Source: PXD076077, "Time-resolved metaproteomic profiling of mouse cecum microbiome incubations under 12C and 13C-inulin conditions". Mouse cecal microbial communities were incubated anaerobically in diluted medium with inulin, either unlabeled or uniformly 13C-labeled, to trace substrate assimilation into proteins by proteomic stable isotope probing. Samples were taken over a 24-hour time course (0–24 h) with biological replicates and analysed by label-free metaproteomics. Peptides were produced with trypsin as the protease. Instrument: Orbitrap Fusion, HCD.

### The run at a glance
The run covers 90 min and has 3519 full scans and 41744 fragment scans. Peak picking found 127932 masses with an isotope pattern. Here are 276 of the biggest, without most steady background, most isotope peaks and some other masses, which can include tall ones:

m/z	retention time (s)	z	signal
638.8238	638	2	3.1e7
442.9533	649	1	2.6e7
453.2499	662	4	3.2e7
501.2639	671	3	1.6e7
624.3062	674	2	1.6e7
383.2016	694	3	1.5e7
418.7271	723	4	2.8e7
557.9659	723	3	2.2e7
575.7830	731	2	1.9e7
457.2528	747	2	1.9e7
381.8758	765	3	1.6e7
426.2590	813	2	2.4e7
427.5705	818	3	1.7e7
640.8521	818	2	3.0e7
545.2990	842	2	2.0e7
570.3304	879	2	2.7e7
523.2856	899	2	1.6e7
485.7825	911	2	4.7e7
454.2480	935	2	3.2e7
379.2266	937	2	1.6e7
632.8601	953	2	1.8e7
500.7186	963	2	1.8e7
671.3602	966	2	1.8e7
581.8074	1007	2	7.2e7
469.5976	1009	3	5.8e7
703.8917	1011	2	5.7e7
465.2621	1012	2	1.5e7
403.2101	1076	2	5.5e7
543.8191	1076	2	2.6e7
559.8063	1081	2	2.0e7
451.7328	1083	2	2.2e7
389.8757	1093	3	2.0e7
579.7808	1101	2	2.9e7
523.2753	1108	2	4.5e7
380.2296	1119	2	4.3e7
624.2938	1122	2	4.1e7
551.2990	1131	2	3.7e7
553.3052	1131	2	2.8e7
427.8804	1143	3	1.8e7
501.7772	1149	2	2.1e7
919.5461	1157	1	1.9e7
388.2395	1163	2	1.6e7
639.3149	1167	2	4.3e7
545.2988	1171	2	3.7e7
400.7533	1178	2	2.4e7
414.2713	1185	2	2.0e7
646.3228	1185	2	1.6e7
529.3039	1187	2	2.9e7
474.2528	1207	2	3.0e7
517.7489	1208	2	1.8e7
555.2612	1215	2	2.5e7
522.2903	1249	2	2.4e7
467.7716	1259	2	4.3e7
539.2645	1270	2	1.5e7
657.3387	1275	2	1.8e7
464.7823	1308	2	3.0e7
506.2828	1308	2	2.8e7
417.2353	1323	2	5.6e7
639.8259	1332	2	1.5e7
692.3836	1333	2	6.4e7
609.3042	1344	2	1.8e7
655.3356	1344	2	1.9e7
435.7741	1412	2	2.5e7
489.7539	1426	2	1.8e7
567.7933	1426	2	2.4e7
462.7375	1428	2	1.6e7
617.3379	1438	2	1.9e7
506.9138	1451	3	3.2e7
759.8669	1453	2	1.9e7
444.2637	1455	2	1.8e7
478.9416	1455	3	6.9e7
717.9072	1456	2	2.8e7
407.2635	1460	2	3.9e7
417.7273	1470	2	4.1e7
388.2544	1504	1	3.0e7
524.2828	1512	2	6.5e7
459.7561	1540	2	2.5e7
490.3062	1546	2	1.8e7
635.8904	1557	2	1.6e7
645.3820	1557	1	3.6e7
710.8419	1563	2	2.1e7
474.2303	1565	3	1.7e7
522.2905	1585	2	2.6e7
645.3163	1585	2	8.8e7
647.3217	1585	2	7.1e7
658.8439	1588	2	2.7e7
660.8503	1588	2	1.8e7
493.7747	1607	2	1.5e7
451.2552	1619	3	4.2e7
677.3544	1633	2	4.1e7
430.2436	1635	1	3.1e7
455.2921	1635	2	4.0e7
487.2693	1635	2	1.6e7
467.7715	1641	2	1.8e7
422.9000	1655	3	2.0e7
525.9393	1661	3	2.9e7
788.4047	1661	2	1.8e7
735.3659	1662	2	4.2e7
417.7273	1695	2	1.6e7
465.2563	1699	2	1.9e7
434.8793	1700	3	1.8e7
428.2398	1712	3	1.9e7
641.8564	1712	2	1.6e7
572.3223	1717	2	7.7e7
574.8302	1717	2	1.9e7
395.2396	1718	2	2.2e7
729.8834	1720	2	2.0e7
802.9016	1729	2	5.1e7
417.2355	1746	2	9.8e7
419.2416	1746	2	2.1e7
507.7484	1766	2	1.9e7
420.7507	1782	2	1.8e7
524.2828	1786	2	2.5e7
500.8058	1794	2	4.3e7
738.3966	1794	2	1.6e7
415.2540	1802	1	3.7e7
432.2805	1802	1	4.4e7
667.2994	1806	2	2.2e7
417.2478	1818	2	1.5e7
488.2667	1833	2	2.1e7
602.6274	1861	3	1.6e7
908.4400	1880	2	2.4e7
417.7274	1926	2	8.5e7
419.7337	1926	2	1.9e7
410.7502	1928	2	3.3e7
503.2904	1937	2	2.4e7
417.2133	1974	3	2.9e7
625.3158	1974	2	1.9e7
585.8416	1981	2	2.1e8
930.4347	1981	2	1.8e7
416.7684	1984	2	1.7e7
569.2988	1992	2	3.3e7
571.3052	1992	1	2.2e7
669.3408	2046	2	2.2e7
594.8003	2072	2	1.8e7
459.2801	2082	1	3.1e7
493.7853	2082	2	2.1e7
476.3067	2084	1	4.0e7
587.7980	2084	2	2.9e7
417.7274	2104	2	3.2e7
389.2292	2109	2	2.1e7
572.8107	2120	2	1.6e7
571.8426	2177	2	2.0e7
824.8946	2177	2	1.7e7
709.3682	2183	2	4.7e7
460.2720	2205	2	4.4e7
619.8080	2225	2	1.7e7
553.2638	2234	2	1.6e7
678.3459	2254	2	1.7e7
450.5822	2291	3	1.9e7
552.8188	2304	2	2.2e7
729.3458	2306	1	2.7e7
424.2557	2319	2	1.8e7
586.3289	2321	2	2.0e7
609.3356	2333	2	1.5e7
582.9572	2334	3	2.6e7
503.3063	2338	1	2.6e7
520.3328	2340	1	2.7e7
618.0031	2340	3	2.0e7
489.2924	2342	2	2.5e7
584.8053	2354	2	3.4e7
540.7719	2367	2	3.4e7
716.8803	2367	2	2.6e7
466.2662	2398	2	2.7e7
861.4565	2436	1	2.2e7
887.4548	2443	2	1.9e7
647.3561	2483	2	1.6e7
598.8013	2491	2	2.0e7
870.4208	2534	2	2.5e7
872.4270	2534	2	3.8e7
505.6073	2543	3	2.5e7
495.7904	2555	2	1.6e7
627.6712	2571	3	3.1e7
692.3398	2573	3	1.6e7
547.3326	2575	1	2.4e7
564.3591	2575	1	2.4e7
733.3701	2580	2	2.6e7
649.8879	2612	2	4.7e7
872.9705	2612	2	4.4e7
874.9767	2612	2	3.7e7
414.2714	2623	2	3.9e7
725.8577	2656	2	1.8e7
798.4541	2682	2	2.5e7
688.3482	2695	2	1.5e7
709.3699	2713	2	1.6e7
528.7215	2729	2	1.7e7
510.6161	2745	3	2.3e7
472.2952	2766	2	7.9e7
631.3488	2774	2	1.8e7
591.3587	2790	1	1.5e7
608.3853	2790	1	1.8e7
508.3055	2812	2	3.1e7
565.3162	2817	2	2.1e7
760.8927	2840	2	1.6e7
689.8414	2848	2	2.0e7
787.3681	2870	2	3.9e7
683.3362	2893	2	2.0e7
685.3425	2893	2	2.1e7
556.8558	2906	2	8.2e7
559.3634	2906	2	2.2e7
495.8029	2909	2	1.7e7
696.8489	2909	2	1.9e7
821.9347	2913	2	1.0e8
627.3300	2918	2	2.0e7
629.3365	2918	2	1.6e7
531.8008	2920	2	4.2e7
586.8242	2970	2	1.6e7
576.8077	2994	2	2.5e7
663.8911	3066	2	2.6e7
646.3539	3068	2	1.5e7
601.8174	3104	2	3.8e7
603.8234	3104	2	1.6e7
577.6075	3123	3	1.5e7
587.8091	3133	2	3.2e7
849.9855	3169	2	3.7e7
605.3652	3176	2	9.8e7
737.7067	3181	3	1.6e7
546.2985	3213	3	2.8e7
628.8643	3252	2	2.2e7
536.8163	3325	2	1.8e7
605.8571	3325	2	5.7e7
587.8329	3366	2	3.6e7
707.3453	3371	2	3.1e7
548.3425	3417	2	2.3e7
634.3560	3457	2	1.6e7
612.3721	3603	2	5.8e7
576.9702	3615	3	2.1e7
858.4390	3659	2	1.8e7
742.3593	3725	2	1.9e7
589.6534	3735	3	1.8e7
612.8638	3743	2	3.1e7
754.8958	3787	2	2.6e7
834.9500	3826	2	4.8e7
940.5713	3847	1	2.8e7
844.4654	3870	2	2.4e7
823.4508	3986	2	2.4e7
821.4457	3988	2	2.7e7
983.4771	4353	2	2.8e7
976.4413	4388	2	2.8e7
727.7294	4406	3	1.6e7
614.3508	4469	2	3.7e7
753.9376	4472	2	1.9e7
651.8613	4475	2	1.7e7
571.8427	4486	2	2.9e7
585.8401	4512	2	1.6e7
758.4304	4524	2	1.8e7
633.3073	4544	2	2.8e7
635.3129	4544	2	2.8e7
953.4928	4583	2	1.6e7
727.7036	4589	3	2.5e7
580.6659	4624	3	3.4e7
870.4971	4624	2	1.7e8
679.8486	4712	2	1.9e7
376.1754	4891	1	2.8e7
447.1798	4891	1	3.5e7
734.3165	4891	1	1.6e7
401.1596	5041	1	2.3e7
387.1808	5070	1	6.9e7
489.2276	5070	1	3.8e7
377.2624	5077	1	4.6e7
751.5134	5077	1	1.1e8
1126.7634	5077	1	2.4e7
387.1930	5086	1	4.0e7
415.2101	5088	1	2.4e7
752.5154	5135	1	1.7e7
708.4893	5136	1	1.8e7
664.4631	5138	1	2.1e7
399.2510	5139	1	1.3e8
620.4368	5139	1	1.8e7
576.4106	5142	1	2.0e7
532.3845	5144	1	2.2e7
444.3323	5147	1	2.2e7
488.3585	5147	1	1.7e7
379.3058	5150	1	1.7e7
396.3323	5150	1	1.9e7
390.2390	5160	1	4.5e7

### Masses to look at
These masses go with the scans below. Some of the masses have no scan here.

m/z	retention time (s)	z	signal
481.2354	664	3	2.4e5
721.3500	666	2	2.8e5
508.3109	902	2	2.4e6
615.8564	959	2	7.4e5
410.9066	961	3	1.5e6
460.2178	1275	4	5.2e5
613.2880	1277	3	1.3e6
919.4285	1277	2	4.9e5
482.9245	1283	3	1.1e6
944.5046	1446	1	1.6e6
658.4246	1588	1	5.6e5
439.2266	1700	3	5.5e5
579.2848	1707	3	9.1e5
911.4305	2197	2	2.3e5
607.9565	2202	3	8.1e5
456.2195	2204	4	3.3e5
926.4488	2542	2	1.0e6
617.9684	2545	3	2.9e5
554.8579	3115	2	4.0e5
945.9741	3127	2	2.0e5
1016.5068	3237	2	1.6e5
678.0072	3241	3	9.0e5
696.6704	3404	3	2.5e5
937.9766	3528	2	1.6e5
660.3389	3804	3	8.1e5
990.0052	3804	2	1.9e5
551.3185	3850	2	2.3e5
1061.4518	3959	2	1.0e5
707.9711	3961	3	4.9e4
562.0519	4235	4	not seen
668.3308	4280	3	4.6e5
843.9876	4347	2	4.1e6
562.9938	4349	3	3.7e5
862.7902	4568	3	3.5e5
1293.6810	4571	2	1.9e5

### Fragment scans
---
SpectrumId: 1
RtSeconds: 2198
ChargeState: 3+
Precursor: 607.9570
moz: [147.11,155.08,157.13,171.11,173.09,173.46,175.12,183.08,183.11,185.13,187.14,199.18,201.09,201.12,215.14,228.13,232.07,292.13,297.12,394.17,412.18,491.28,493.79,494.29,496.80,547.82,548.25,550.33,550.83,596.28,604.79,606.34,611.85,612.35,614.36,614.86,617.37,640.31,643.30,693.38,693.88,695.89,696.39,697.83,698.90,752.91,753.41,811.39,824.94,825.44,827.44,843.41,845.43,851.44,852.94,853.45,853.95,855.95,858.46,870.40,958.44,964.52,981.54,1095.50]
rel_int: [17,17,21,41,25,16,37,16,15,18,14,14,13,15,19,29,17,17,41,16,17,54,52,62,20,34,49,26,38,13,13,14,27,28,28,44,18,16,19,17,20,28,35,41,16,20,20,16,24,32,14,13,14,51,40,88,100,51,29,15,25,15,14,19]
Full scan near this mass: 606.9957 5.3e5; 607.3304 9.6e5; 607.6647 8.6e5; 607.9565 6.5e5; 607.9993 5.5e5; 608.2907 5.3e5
Assignments: y_1 +R at 175.12, y_5 at 643.30, y_7 +TV at 843.41, y_8 +D at 958.44, y_9 +H at 1095.50, y_9++ at 548.25, y_10++ +I at 604.79, y_11++ +A at 640.31, y_12++ +D at 697.83, b_3-H2O at 297.12
Best match: EQGLDAIHDTVHEMAR
Certainty: 0.99

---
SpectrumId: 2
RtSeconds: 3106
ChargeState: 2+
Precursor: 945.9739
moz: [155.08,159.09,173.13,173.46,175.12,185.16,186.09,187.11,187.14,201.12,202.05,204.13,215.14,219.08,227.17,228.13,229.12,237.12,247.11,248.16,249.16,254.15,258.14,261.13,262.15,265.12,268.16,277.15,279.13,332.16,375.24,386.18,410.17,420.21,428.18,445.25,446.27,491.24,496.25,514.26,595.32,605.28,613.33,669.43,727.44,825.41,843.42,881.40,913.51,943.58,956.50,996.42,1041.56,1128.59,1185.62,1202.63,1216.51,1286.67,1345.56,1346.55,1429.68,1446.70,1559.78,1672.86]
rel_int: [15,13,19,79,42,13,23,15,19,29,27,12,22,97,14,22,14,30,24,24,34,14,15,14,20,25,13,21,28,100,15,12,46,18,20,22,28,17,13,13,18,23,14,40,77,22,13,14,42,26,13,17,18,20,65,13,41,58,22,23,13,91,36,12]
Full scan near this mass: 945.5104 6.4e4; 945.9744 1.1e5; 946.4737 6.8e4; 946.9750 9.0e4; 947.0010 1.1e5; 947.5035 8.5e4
Assignments: y_1 +R at 175.12, y_2 +S at 262.15, y_3 +L at 375.24, y_4 +A at 446.27, y_7 +PLA at 727.44, y_9 +GE at 913.51, y_10 +Q at 1041.56, y_11 +S at 1128.59, y_12 +G at 1185.62, y_13 +T at 1286.67, y_14 +C(cam) at 1446.70, y_15 +L at 1559.78, y_16 +I at 1672.86, b_2 +AM(ox) at 219.08, b_3 +I at 332.16, b_4 +L at 445.25, y_14-NH3 at 1429.68, b_2-CH4SO at 155.08, b_3-CH4SO at 268.16, internal LS-CO at 173.13, internal QG at 186.09, internal LS at 201.12, internal IL at 227.17, internal M(ox)I at 261.13
Best match: AM(ox)ILC(cam)TGSQGEPLAALSR
Certainty: 0.99

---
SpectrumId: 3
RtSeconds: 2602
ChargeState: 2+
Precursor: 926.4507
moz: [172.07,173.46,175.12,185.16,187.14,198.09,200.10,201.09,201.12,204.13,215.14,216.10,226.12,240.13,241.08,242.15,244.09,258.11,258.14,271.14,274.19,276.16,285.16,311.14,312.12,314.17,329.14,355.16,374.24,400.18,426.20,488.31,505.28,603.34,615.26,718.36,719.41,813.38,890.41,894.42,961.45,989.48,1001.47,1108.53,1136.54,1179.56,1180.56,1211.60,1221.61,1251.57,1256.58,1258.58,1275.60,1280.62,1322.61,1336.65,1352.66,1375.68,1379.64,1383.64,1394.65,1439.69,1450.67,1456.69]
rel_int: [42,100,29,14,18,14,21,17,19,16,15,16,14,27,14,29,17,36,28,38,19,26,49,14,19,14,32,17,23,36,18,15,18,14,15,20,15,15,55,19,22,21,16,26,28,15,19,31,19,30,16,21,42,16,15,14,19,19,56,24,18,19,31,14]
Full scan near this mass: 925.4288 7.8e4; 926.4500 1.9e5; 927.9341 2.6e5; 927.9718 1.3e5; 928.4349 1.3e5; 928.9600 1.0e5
Assignments: y_3 +NIK at 374.24, y_4 +M at 505.28, y_6 +TL at 719.41, y_12 at 1352.66, y_13 +S at 1439.69, b_2 +GN at 172.07, b_3 +L at 285.16
Best match: GNLQSM(ox)GSQDVTLMNIK
Certainty: 0.85

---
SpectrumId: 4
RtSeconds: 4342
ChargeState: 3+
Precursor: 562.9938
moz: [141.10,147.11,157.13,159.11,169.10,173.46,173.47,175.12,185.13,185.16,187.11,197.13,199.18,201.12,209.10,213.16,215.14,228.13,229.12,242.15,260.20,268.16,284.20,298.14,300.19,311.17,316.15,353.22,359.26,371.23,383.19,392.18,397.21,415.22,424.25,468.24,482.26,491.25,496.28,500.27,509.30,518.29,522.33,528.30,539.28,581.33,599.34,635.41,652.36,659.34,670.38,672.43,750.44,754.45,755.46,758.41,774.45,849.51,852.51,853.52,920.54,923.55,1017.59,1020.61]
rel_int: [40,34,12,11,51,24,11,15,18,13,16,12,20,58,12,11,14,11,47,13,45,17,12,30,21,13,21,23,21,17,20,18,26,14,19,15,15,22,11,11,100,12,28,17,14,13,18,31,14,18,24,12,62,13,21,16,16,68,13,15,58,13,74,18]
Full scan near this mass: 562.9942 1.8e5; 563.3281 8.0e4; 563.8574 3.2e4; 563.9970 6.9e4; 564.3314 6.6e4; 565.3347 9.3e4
Assignments: y_1 +K at 147.11, y_2 +L at 260.20, y_3 +V at 359.26, y_4 +Y at 522.33, y_5 +L at 635.41, y_6 +D at 750.44, y_7 +V at 849.51, y_8 +A at 920.54, y_9 +P at 1017.59, y_9++ at 509.30, b_2 +VE at 229.12, b_3 +S at 316.15, b_4 +V at 415.22, b_5 +I at 528.30, b_6 +A at 599.34, b_7 +A at 670.38, b_3-H2O at 298.14, b_4-H2O at 397.21, b_6-H2O at 581.33, b_7-H2O at 652.36, a_2 at 201.12, internal AP-CO at 141.10, internal IA-CO at 157.13, internal SV-CO at 159.11, internal AP at 169.10, internal IA at 185.13, internal VI-CO at 185.16, internal SV at 187.11, internal VI at 213.16, internal PAV at 268.16, internal VIA at 284.20, internal SVI at 300.19, internal AAPA at 311.17, internal IAAP at 353.22, internal SVIA at 371.23, internal PAVD at 383.19, internal DLY at 392.18, internal VDLY at 491.25, internal PAVDL at 496.28, internal PAVDLY at 659.34
Best match: VESVIAAPAVDLYVLK
Certainty: 0.99

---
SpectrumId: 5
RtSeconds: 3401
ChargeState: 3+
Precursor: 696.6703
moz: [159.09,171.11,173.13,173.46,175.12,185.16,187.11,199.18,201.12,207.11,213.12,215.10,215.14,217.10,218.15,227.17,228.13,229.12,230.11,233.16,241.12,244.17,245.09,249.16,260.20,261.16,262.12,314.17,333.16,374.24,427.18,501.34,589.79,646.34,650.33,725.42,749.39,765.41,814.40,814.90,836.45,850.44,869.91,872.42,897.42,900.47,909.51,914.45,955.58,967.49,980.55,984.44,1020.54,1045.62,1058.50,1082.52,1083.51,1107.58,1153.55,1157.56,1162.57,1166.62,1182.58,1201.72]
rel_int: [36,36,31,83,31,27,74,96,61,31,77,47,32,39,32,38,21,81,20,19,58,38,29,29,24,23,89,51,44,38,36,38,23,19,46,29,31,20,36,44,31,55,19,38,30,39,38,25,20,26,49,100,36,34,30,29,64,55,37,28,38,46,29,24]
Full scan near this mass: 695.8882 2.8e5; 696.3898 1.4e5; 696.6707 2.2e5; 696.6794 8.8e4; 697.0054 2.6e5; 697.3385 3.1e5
Assignments: y_2 +AK at 218.15, y_4 +GV at 374.24, y_9 at 909.51, y_10 +A at 980.55, y_11 +W at 1166.62, y_16++ at 814.40, b_2 +FN at 262.12, b_3 +A at 333.16, y_2-NH3 at 201.12, y_17-NH3++ at 869.91, b_2-NH3 at 245.09, internal GVA at 228.13, Imm-W at 159.09, y_16++ isotope at 814.90
Best match: FNAQSGDMAWAAEHVVGVAK
Certainty: 0.90
Probably co-isolated: VALSGLTVAEQFR [z=2] - b_2 at 171.11, y_1 at 175.12, y_5 at 650.33, y_6 at 749.39, y_7 at 850.44, y_9 at 1020.54, y_10 at 1107.58

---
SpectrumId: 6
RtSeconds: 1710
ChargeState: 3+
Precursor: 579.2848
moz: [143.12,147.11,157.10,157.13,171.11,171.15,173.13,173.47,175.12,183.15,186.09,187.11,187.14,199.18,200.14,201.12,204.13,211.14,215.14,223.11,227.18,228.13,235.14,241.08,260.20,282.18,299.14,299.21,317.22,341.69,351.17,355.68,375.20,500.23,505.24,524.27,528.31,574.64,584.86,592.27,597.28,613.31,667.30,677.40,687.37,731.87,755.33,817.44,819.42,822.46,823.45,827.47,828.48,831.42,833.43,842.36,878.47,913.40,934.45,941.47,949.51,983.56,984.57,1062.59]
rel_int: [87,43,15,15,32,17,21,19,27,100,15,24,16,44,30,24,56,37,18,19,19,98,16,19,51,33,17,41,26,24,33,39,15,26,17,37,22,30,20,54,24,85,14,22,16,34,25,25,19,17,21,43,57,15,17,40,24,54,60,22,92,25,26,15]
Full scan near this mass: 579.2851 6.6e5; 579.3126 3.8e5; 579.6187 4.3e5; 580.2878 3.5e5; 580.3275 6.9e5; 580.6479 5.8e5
Assignments: y_1 +R at 175.12, y_4 +NSE at 505.24, y_5 +S at 592.27, y_6 +Y at 755.33, y_7 +S at 842.36, y_8 +A at 913.40, b_5 at 500.23, b_6 +I at 613.31, b_7++ +P at 355.68, b_8 +I at 823.45
Best match: AGHAYIPIASYSNSER
Certainty: 0.99

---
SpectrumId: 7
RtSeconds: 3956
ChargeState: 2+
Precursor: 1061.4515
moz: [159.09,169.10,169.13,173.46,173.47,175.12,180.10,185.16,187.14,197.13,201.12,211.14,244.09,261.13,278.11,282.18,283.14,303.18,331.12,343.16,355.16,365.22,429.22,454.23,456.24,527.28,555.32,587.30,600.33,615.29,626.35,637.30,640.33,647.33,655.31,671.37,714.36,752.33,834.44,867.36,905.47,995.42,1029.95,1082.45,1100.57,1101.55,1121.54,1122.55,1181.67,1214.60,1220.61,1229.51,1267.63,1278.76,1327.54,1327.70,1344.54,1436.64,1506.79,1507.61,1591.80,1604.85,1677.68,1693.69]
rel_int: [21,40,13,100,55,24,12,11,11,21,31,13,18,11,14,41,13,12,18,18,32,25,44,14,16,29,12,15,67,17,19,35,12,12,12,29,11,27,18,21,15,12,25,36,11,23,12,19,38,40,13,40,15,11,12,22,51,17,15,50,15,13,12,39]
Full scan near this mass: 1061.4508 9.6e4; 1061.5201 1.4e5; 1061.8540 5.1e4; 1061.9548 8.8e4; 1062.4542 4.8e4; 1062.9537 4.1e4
Assignments: y_1 +R at 175.12, y_5 at 637.30, y_6 +D at 752.33, y_7 +D at 867.36, y_8 +Q at 995.42, y_9 +S at 1082.45, y_10 +F at 1229.51, y_11 +D at 1344.54, y_12 +Y at 1507.61, y_13 +W at 1693.69, b_2 +PA at 169.10, b_3 +L at 282.18, b_4 +M(ox) at 429.22, b_5 +W at 615.29, b_4-CH4SO at 365.22, b_6-CH4SO at 714.36, a_5 at 587.30, internal SQD at 331.12, Imm-W at 159.09
Best match: PALM(ox)WYDFSQDDSNNFR
Certainty: 0.99

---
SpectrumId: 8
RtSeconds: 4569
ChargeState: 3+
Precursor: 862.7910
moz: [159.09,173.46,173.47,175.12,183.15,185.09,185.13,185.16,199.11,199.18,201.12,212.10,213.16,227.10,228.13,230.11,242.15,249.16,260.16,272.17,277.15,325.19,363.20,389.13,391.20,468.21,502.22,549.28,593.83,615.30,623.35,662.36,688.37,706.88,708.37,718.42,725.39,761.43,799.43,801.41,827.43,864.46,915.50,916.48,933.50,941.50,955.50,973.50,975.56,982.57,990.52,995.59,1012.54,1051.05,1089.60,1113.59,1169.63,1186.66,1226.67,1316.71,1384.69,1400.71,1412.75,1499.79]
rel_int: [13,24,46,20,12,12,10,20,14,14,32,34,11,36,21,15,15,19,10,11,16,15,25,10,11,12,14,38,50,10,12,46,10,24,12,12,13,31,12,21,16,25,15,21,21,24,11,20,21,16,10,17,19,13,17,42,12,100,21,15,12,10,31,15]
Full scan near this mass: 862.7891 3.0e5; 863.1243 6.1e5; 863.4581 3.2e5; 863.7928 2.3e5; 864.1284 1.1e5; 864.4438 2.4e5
Assignments: y_1 +R at 175.12, y_3 +ST at 363.20, y_4 +W at 549.28, y_5 +L at 662.36, y_6 +V at 761.43, y_8 +LT at 975.56, y_9 +N at 1089.60, y_10 +P at 1186.66, y_10++ at 593.83, y_12 +PE at 1412.75, y_12++ at 706.88, y_13 +S at 1499.79, y_15++ +GP at 827.43, b_2 +YL at 277.15, b_3 +N at 391.20, b_8 at 933.50, b_9 +G at 990.52, b_13 at 1400.71, y_10-NH3 at 1169.63, b_6-H2O at 688.37, b_8-H2O at 915.50, b_8-NH3 at 916.48, b_9-NH3 at 973.50, a_2 at 249.16, internal PS at 185.09, internal VL-CO at 185.16, internal PE-CO at 199.11, internal TV at 201.12, internal PN at 212.10, internal VL at 213.16, internal PE at 227.10, internal LN at 228.13, internal PNL at 325.19, Imm-W at 159.09
Best match: YLNTLTNLGPSPEPNLTVLWSTR
Certainty: 0.99

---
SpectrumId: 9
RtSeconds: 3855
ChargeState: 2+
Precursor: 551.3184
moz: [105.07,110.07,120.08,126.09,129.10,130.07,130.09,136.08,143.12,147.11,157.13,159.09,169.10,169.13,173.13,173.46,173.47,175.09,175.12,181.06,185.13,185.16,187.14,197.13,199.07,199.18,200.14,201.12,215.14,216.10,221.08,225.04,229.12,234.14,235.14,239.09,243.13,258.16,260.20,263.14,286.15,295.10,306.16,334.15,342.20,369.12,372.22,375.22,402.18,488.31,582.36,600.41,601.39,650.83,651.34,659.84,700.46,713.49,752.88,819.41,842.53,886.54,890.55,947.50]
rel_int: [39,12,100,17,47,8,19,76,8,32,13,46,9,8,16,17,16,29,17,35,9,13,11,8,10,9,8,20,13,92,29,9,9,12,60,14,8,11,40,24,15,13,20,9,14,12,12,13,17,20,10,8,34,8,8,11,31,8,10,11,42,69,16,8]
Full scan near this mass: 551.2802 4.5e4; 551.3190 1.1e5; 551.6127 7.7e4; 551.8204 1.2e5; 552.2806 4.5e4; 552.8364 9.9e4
Assignments: y_1 +K at 147.11, y_2 +L at 260.20, y_3 +D at 375.22, y_4 +L at 488.31, y_5 +I at 601.39, y_6 +V at 700.46, y_7 +W at 886.54, b_2 +SQ at 216.10, b_3 +W at 402.18, y_1-H2O at 129.10, y_1-NH3 at 130.09, b_2-NH3 at 199.07, internal ILD at 342.20, Imm-W at 159.09
Best match: SQWVILDLK
Certainty: 0.99

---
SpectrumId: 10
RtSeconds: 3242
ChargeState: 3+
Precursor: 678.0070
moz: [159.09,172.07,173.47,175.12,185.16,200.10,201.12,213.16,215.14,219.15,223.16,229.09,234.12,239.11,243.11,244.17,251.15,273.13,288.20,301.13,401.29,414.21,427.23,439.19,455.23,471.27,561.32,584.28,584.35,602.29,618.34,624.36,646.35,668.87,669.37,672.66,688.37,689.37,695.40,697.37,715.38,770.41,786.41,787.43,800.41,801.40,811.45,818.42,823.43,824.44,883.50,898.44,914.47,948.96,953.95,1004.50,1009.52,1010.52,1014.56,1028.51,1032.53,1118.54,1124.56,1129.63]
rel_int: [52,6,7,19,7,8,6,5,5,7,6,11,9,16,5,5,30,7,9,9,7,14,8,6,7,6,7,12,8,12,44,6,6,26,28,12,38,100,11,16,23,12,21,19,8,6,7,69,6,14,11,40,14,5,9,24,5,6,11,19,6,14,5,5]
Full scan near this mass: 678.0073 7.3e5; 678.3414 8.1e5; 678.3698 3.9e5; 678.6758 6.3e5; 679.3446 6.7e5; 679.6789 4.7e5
Assignments: y_1 +R at 175.12, y_2 +I at 288.20, y_3 +I at 401.29, y_4 +C(cam) at 561.32, y_5 +G at 618.34, y_6 +A at 689.37, y_7 +E at 818.42, y_8 +W at 1004.50, y_9 +N at 1118.54, b_2 +LH at 251.15, b_3 +Y at 414.21, b_5 +ST at 602.29, b_6 +I at 715.38, b_7 +A at 786.41, b_8 +Q at 914.47, b_9 +N at 1028.51, y_7-H2O at 800.41, y_7-NH3 at 801.40, b_5-H2O at 584.28, b_6-H2O at 697.37, a_2 at 223.16, internal AQ at 200.10, internal TI at 215.14, internal QN at 243.11, internal HY-CO at 273.13, internal HY at 301.13, Imm-W at 159.09
Best match: LHYSTIAQNWEAGC(cam)IIR
Certainty: 0.99

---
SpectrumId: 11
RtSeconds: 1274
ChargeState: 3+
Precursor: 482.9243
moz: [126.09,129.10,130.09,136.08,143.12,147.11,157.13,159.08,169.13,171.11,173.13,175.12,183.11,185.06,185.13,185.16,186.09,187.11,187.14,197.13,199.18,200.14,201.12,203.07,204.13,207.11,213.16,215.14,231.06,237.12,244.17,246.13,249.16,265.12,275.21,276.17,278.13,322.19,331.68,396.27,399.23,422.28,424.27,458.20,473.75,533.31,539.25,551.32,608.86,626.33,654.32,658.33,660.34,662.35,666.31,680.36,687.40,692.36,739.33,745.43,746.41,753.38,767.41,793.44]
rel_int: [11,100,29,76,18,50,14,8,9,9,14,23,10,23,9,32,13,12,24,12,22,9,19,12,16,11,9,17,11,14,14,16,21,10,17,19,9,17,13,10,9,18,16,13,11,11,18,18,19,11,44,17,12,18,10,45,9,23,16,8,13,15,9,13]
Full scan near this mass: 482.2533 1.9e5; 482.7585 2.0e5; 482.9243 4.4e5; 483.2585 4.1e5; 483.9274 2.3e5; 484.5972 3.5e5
Assignments: y_1 +K at 147.11, y_2 +K at 275.21, y_3 +F at 422.28, y_4 +E at 551.32, y_5 +E at 680.36, y_6 +I at 793.44, y_10++ at 608.86, b_2 +DD at 231.06, b_4 +AR at 458.20, b_5++ +P at 278.13, b_6 +V at 654.32, b_7 +I at 767.41, y_1-H2O at 129.10, y_1-NH3 at 130.09, y_4-H2O at 533.31, y_5-H2O at 662.35, y_5-H2O++ at 331.68, a_2 at 203.07, a_6 at 626.33, internal ARPV at 424.27
Best match: DDARPVIEEFKK
Certainty: 0.99

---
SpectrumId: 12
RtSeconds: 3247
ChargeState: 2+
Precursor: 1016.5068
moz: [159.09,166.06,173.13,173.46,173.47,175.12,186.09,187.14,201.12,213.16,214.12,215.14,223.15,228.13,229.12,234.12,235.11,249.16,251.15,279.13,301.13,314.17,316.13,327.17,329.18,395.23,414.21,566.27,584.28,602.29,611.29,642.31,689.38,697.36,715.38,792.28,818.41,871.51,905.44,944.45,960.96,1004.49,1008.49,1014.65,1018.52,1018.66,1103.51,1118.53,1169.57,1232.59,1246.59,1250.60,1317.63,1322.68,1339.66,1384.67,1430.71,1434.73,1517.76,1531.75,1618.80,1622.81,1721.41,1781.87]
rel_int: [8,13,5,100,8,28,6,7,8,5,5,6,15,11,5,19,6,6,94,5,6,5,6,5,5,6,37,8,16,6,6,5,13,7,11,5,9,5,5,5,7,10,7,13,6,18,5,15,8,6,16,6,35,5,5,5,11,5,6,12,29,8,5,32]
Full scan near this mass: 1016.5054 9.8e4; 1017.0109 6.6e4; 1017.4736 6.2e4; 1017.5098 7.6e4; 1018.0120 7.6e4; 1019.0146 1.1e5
The same neutral mass as scan 10, at another charge and at about the same time. Shared peaks include scan 10's b_3, b_5, b_6, y_1, y_6, y_7, y_8 and y_9.
Assignments: y_1 +R at 175.12, y_6 at 689.38, y_7 +E at 818.41, y_8 +W at 1004.49, y_9 +N at 1118.53, y_10 +Q at 1246.59, y_11 +A at 1317.63, y_12 +I at 1430.71, y_13 +T at 1531.75, y_14 +S at 1618.80, y_15 +Y at 1781.87, b_2 +LH at 251.15, b_3 +Y at 414.21, b_5 +ST at 602.29, b_6 +I at 715.38, b_5-H2O at 584.28, b_6-H2O at 697.36, a_2 at 223.15, internal TI-CO at 187.14, internal TI at 215.14, internal HY at 301.13, internal WE at 316.13, Imm-W at 159.09
Best match: LHYSTIAQNWEAGC(cam)IIR
Certainty: 0.99

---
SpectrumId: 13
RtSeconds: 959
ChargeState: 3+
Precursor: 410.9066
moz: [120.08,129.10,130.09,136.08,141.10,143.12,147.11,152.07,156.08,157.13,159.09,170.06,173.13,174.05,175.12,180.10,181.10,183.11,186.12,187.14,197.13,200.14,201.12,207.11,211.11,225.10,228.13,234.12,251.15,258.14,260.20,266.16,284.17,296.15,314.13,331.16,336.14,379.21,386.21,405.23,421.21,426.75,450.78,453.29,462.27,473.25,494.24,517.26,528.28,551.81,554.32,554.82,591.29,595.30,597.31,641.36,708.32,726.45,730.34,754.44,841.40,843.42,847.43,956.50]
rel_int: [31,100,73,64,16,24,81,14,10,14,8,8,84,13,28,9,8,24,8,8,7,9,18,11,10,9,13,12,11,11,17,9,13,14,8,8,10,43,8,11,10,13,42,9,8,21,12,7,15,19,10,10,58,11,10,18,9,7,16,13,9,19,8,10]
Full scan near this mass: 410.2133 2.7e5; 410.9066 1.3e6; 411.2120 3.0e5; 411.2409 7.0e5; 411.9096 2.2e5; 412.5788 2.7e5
Assignments: y_1 +K at 147.11, y_2 +L at 260.20, y_3++ +L at 187.14, y_7++ at 450.78, y_9++ +SD at 551.81, b_3 +KSD at 331.16, y_1-H2O at 129.10, y_1-NH3 at 130.09, b_3-NH3 at 314.13, b_7-NH3 at 841.40, b_7-NH3++ at 421.21, precursor-NH3+++ at 405.23, internal IREE at 528.28
Best match: KSDIREELLK
Certainty: 0.99

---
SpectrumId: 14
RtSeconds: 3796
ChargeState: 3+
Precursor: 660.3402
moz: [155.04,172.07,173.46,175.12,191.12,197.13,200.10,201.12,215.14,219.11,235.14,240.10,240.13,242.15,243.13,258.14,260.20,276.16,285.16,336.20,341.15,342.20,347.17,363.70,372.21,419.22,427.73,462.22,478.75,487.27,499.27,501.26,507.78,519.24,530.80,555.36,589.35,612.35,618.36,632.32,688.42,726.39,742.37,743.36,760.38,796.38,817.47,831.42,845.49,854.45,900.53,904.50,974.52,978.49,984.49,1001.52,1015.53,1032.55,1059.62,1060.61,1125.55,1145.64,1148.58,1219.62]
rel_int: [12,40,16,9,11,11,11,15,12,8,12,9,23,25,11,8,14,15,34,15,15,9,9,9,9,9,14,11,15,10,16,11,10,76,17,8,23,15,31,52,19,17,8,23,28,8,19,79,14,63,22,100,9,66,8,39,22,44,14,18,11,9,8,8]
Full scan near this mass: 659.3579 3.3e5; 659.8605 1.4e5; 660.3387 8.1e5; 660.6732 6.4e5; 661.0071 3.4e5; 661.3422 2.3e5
Assignments: no ion series assigned
Best match: no reliable match

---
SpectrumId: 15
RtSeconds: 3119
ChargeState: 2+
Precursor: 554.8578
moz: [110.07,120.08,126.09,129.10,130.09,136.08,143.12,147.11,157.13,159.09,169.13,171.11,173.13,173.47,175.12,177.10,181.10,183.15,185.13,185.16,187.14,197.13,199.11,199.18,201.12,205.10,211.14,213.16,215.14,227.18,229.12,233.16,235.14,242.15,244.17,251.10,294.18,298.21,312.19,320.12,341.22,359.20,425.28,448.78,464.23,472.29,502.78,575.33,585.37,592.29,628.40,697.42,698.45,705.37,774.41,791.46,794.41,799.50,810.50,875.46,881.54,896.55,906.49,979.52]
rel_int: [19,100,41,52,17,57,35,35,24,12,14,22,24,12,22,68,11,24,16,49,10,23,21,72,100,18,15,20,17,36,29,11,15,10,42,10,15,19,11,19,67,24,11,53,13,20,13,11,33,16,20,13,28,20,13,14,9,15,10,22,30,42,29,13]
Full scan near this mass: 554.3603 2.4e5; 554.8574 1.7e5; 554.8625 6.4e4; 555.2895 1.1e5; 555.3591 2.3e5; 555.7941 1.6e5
Assignments: y_1 +K at 147.11, y_2 +P at 244.17, y_3 +P at 341.22, y_7 at 697.42, y_9 +AI at 881.54, b_2 +IL at 227.18, b_3 +A at 298.21, y_1-H2O at 129.10, y_1-NH3 at 130.09, a_2 at 199.18, internal VPP at 294.18
Best match: ILAISLGVPPK at M+1
Certainty: 0.90

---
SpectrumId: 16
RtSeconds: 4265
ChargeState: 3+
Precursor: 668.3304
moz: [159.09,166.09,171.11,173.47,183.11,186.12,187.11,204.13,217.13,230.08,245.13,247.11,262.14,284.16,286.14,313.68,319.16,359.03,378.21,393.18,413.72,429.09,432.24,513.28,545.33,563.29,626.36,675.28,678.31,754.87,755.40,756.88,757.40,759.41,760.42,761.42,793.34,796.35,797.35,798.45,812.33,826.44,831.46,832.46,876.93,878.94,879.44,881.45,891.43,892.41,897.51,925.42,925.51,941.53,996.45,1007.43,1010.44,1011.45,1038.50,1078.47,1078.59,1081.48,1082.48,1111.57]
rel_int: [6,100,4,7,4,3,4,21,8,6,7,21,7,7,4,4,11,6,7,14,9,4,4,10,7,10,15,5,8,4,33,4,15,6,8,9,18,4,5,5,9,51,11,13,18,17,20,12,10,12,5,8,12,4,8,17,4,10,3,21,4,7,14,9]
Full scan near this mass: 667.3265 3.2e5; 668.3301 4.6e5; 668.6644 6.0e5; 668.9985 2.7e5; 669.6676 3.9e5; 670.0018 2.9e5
Assignments: y_2 +DK at 262.14, y_3 +M at 393.18, y_5 +GI at 563.29, y_6 +D at 678.31, y_7 +D at 793.34, y_8 +V at 892.41, y_9 +D at 1007.43, y_10 +A at 1078.47, b_4 at 513.28, b_5 +I at 626.36, b_5++ at 313.68, b_6 +E at 755.40, b_6++ at 378.21, b_7 +A at 826.44, b_7++ at 413.72, b_8 +V at 925.51, b_10 +AD at 1111.57, a_7 at 798.45, a_8 at 897.51, internal VAD at 286.14
Best match: RNELIEAVADVDDGIMDK
Certainty: 0.99
Probably co-isolated: VM(ox)PFWEDHIAPDLLDGK [z=3] - y_2 at 204.13, b_2 at 247.11, y_3 at 319.16, y_4 at 432.24, y_5 at 545.33, y_7 at 757.40, y_9 at 941.53, y_10 at 1078.59

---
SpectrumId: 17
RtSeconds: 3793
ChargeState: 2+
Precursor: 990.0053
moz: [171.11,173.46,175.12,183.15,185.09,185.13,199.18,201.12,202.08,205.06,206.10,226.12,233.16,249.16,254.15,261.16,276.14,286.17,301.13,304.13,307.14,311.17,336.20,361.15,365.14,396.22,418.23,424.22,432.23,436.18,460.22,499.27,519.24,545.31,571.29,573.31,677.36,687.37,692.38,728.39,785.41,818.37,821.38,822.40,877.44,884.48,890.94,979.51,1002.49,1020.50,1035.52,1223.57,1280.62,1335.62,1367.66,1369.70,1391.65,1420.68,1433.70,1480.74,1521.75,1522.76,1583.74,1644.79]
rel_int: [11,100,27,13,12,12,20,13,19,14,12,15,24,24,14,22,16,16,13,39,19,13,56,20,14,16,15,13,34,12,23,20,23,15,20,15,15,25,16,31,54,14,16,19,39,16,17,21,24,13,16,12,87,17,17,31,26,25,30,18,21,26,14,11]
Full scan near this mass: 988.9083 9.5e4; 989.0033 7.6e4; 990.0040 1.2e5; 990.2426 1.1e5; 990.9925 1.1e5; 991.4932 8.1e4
Assignments: no ion series assigned
Best match: no confident match

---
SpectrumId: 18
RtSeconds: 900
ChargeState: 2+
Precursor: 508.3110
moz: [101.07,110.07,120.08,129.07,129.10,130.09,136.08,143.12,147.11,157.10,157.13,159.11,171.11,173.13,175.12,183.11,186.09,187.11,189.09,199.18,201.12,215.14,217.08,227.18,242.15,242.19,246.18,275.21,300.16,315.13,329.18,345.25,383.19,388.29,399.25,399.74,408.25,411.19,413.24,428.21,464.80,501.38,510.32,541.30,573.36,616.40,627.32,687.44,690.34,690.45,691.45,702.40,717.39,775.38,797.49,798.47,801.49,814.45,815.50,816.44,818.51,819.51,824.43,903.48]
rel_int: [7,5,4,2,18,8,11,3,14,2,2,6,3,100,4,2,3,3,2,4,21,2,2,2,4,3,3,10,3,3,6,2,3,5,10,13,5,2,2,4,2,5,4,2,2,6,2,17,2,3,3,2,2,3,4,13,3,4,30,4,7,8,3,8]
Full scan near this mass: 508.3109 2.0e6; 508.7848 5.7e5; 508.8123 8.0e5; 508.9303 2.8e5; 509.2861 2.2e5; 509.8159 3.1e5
Assignments: y_1 +K at 147.11, y_2 +K at 275.21, y_3 +I at 388.29, y_4 +I at 501.38, y_5 +D at 616.40, y_6 +A at 687.44, y_7 +Q at 815.50, y_7++ at 408.25, y_8++ +I at 464.80, b_2 +SI at 201.12, b_3 +Q at 329.18, y_1-H2O at 129.10, y_1-NH3 at 130.09, y_7-H2O at 797.49, y_7-NH3 at 798.47, y_7-H2O++ at 399.25, y_7-NH3++ at 399.74, b_2-H2O at 183.11, b_4-NH3 at 383.19, a_2 at 173.13, internal II-CO at 199.18, internal II at 227.18, internal IQ at 242.15, internal IK at 242.19, internal ADI at 300.16, internal QAD at 315.13, internal ADII at 413.24, internal IQAD at 428.21, Imm-Q at 101.07
Best match: SIQADIIKK
Certainty: 0.99

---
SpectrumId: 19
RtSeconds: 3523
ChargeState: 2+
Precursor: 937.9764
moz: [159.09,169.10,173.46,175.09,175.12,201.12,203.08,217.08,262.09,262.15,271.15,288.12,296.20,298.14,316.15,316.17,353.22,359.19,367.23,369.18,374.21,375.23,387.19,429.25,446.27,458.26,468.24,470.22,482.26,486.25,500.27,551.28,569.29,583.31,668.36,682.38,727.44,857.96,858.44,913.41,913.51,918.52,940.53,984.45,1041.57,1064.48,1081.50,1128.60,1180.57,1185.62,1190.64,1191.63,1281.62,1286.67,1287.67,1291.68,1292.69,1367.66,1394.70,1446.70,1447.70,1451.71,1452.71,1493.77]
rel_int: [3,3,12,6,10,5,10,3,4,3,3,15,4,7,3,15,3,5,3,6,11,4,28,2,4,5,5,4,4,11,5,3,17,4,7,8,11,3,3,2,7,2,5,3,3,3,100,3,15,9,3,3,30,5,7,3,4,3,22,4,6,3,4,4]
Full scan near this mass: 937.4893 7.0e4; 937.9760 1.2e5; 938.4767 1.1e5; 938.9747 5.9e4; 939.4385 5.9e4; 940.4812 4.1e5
Relative to scan 2, the neutral mass is about 15.99 Da lighter. Recurring here: that scan's y_4, y_7, y_9, y_10, y_11, y_12, y_13 and y_14. Shifted by that mass: scan 2's b_2 to 203.08, b_3 to 316.17, b_4 to 429.25.
Assignments: y_1 +R at 175.12, y_2 +S at 262.15, y_3 +L at 375.23, y_4 +A at 446.27, y_7 +PLA at 727.44, y_9 +GE at 913.51, y_10 +Q at 1041.57, y_11 +S at 1128.60, y_12 +G at 1185.62, y_13 +T at 1286.67, y_14 +C(cam) at 1446.70, b_2 +AM at 203.08, b_3 +I at 316.17, b_4 +L at 429.25, a_2 at 175.09, y_13 isotope at 1287.67, y_14 isotope at 1447.70
Best match: AMILC(cam)TGSQGEPLAALSR
Certainty: 0.99

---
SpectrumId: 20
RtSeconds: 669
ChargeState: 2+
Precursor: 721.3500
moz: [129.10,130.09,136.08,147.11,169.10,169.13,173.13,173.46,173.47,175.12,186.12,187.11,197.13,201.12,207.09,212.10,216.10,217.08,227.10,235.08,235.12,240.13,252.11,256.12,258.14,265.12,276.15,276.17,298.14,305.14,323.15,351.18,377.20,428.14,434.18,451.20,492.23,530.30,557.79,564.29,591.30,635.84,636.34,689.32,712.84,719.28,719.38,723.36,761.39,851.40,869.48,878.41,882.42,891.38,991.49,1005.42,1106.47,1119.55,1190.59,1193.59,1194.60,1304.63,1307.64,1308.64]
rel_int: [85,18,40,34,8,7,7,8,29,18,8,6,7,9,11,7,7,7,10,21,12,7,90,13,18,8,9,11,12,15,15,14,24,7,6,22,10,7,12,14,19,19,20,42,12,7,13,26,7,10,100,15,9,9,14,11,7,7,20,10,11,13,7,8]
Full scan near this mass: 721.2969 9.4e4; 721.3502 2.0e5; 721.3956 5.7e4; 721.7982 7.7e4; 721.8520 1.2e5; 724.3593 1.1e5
Assignments: y_1 +K at 147.11, y_2 +E at 276.15, y_3 +T at 377.20, y_4 +D at 492.23, y_5 +V at 591.30, y_8 +ATD at 878.41, y_9 +I at 991.49, y_10 +Q at 1119.55, y_11 +A at 1190.59, y_12 +N at 1304.63, b_2 +HN at 252.11, b_3 +A at 323.15, b_4 +Q at 451.20, b_5 +I at 564.29, b_8 +ATD at 851.40, y_1-H2O at 129.10, y_1-NH3 at 130.09, y_2-H2O at 258.14, b_2-NH3 at 235.08, b_3-H2O at 305.14, b_4-NH3 at 434.18
Best match: HNAQIATDVDTEK
Certainty: 0.99

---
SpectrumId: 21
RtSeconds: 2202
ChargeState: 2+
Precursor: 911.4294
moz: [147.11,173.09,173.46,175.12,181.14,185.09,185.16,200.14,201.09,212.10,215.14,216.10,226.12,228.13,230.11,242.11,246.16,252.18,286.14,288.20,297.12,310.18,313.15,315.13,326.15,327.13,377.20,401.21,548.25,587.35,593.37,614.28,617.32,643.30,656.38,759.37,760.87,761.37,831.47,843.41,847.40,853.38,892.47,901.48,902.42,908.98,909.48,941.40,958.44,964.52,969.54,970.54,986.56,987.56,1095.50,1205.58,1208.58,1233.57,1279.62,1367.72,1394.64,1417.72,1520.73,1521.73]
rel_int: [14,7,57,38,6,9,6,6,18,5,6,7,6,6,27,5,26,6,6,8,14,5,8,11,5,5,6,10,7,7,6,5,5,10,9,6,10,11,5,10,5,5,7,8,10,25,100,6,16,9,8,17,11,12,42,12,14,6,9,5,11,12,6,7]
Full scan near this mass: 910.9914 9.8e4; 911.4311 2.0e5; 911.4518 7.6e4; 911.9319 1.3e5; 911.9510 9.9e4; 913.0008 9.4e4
The same neutral mass as scan 1, at another charge and at about the same time. Recurring here: that scan's y_1, y_5, y_7, y_8, y_9 and y_9++.
Assignments: y_1 +R at 175.12, y_2 +A at 246.16, y_3 +M at 377.20, y_5 +HE at 643.30, y_7 +TV at 843.41, y_8 +D at 958.44, y_9 +H at 1095.50, y_9++ at 548.25, y_10 +I at 1208.58, y_11 +A at 1279.62, y_12 +D at 1394.64, b_3 +EQG at 315.13, b_6 +LDA at 614.28, b_3-H2O at 297.12, a_2 at 230.11, precursor-H2O++ at 902.42, internal GLD at 286.14
Best match: EQGLDAIHDTVHEMAR
Certainty: 0.99

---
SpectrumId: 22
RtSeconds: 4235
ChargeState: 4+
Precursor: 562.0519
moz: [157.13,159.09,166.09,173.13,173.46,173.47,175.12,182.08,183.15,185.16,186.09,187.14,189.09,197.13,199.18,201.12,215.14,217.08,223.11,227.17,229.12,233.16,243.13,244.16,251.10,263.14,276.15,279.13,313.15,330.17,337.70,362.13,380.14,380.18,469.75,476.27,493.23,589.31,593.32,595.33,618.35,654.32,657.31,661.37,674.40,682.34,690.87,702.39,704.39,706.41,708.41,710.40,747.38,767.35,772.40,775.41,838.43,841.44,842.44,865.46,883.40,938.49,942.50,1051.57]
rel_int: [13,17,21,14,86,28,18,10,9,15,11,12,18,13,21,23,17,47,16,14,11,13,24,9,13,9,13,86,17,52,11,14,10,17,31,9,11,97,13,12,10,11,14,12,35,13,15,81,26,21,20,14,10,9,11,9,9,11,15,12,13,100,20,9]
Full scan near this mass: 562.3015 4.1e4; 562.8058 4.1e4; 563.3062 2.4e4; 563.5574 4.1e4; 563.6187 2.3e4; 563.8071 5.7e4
Assignments: y_2 +EK at 276.15, y_4 +SI at 476.27, y_6 +DL at 704.39, y_7 +H at 841.44, y_8 +P at 938.49, y_8++ at 469.75, y_9 +L at 1051.57, y_12++ +SEL at 690.87, y_13++ +Y at 772.40, b_5 at 589.31, b_6 +I at 702.39, b_7 +Y at 865.46, a_6 at 674.40, internal SEL at 330.17, internal YSE-H2O at 362.13, internal YSE at 380.14, internal IYSE at 493.23
Best match: IRDFGIYSELLPHDLSIEK
Certainty: 0.99

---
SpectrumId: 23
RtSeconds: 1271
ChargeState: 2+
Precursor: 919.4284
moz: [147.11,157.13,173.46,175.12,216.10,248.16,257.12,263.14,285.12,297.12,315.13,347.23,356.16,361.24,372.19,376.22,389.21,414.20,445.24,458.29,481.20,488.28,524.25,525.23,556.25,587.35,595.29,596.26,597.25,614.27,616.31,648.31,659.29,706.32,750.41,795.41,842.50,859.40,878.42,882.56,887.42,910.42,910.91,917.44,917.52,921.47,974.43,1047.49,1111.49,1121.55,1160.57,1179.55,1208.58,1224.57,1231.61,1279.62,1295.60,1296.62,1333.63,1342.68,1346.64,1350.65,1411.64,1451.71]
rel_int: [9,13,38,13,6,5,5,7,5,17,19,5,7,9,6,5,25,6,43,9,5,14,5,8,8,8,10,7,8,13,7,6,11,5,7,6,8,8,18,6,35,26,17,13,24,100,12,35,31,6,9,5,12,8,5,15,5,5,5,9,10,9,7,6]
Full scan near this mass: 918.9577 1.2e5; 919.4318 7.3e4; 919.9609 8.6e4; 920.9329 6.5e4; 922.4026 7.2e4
Against scan 1, the neutral mass is about 15.99 Da heavier. Shared peaks include that scan's y_1. Shifted by that mass, divided by the ion's charge: scan 1's y_5 to 659.29, y_7 to 859.40, y_8 to 974.43, y_9 to 1111.49, y_9++ to 556.25.
Assignments: y_1 +R at 175.12, y_5 at 659.29, y_7 +TV at 859.40, y_8 +D at 974.43, y_9 +H at 1111.49, y_9++ at 556.25, y_10 +I at 1224.57, y_11 +A at 1295.60, y_11++ at 648.31, b_3 +EQG at 315.13, b_6 +LDA at 614.27, b_11 at 1179.55, y_5-CH4SO at 595.29, y_7-CH4SO at 795.41, y_9-CH4SO at 1047.49, y_9-CH4SO++ at 524.25, y_10-CH4SO at 1160.57, y_11-CH4SO at 1231.61, y_11-CH4SO++ at 616.31, y_12-CH4SO at 1346.64, b_3-H2O at 297.12, b_5-H2O at 525.23, b_6-H2O at 596.26, b_6-NH3 at 597.25, precursor-CH4SO++ at 887.42, precursor-H2O++ at 910.42, precursor-NH3++ at 910.91, internal QGLD at 414.20
Best match: EQGLDAIHDTVHEM(ox)AR
Certainty: 0.99

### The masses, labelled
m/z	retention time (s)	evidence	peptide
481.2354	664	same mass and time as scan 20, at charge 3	HNAQIATDVDTEK
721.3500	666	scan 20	HNAQIATDVDTEK
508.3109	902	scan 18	SIQADIIKK
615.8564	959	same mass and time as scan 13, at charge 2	KSDIREELLK
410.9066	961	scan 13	KSDIREELLK
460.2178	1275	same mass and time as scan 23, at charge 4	EQGLDAIHDTVHEM(ox)AR
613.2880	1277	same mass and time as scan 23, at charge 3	EQGLDAIHDTVHEM(ox)AR
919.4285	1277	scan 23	EQGLDAIHDTVHEM(ox)AR
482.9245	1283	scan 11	DDARPVIEEFKK
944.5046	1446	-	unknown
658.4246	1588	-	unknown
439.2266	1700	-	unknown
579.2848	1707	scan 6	AGHAYIPIASYSNSER
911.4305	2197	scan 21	EQGLDAIHDTVHEMAR
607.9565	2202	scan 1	EQGLDAIHDTVHEMAR
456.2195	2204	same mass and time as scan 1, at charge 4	EQGLDAIHDTVHEMAR
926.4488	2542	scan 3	GNLQSM(ox)GSQDVTLMNIK
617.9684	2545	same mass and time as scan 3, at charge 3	GNLQSM(ox)GSQDVTLMNIK
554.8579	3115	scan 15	ILAISLGVPPK at M+1
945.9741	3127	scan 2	AM(ox)ILC(cam)TGSQGEPLAALSR
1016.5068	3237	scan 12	LHYSTIAQNWEAGC(cam)IIR
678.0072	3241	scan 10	LHYSTIAQNWEAGC(cam)IIR
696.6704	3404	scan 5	FNAQSGDMAWAAEHVVGVAK
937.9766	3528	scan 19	AMILC(cam)TGSQGEPLAALSR
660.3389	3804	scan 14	unknown
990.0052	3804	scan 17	unknown
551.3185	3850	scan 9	SQWVILDLK
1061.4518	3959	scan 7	PALM(ox)WYDFSQDDSNNFR
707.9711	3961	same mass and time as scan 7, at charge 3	PALM(ox)WYDFSQDDSNNFR
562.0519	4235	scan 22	IRDFGIYSELLPHDLSIEK
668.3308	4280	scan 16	RNELIEAVADVDDGIMDK
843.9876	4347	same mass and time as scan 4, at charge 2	VESVIAAPAVDLYVLK
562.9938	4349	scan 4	VESVIAAPAVDLYVLK
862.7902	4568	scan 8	YLNTLTNLGPSPEPNLTVLWSTR
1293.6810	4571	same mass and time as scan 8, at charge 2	YLNTLTNLGPSPEPNLTVLWSTR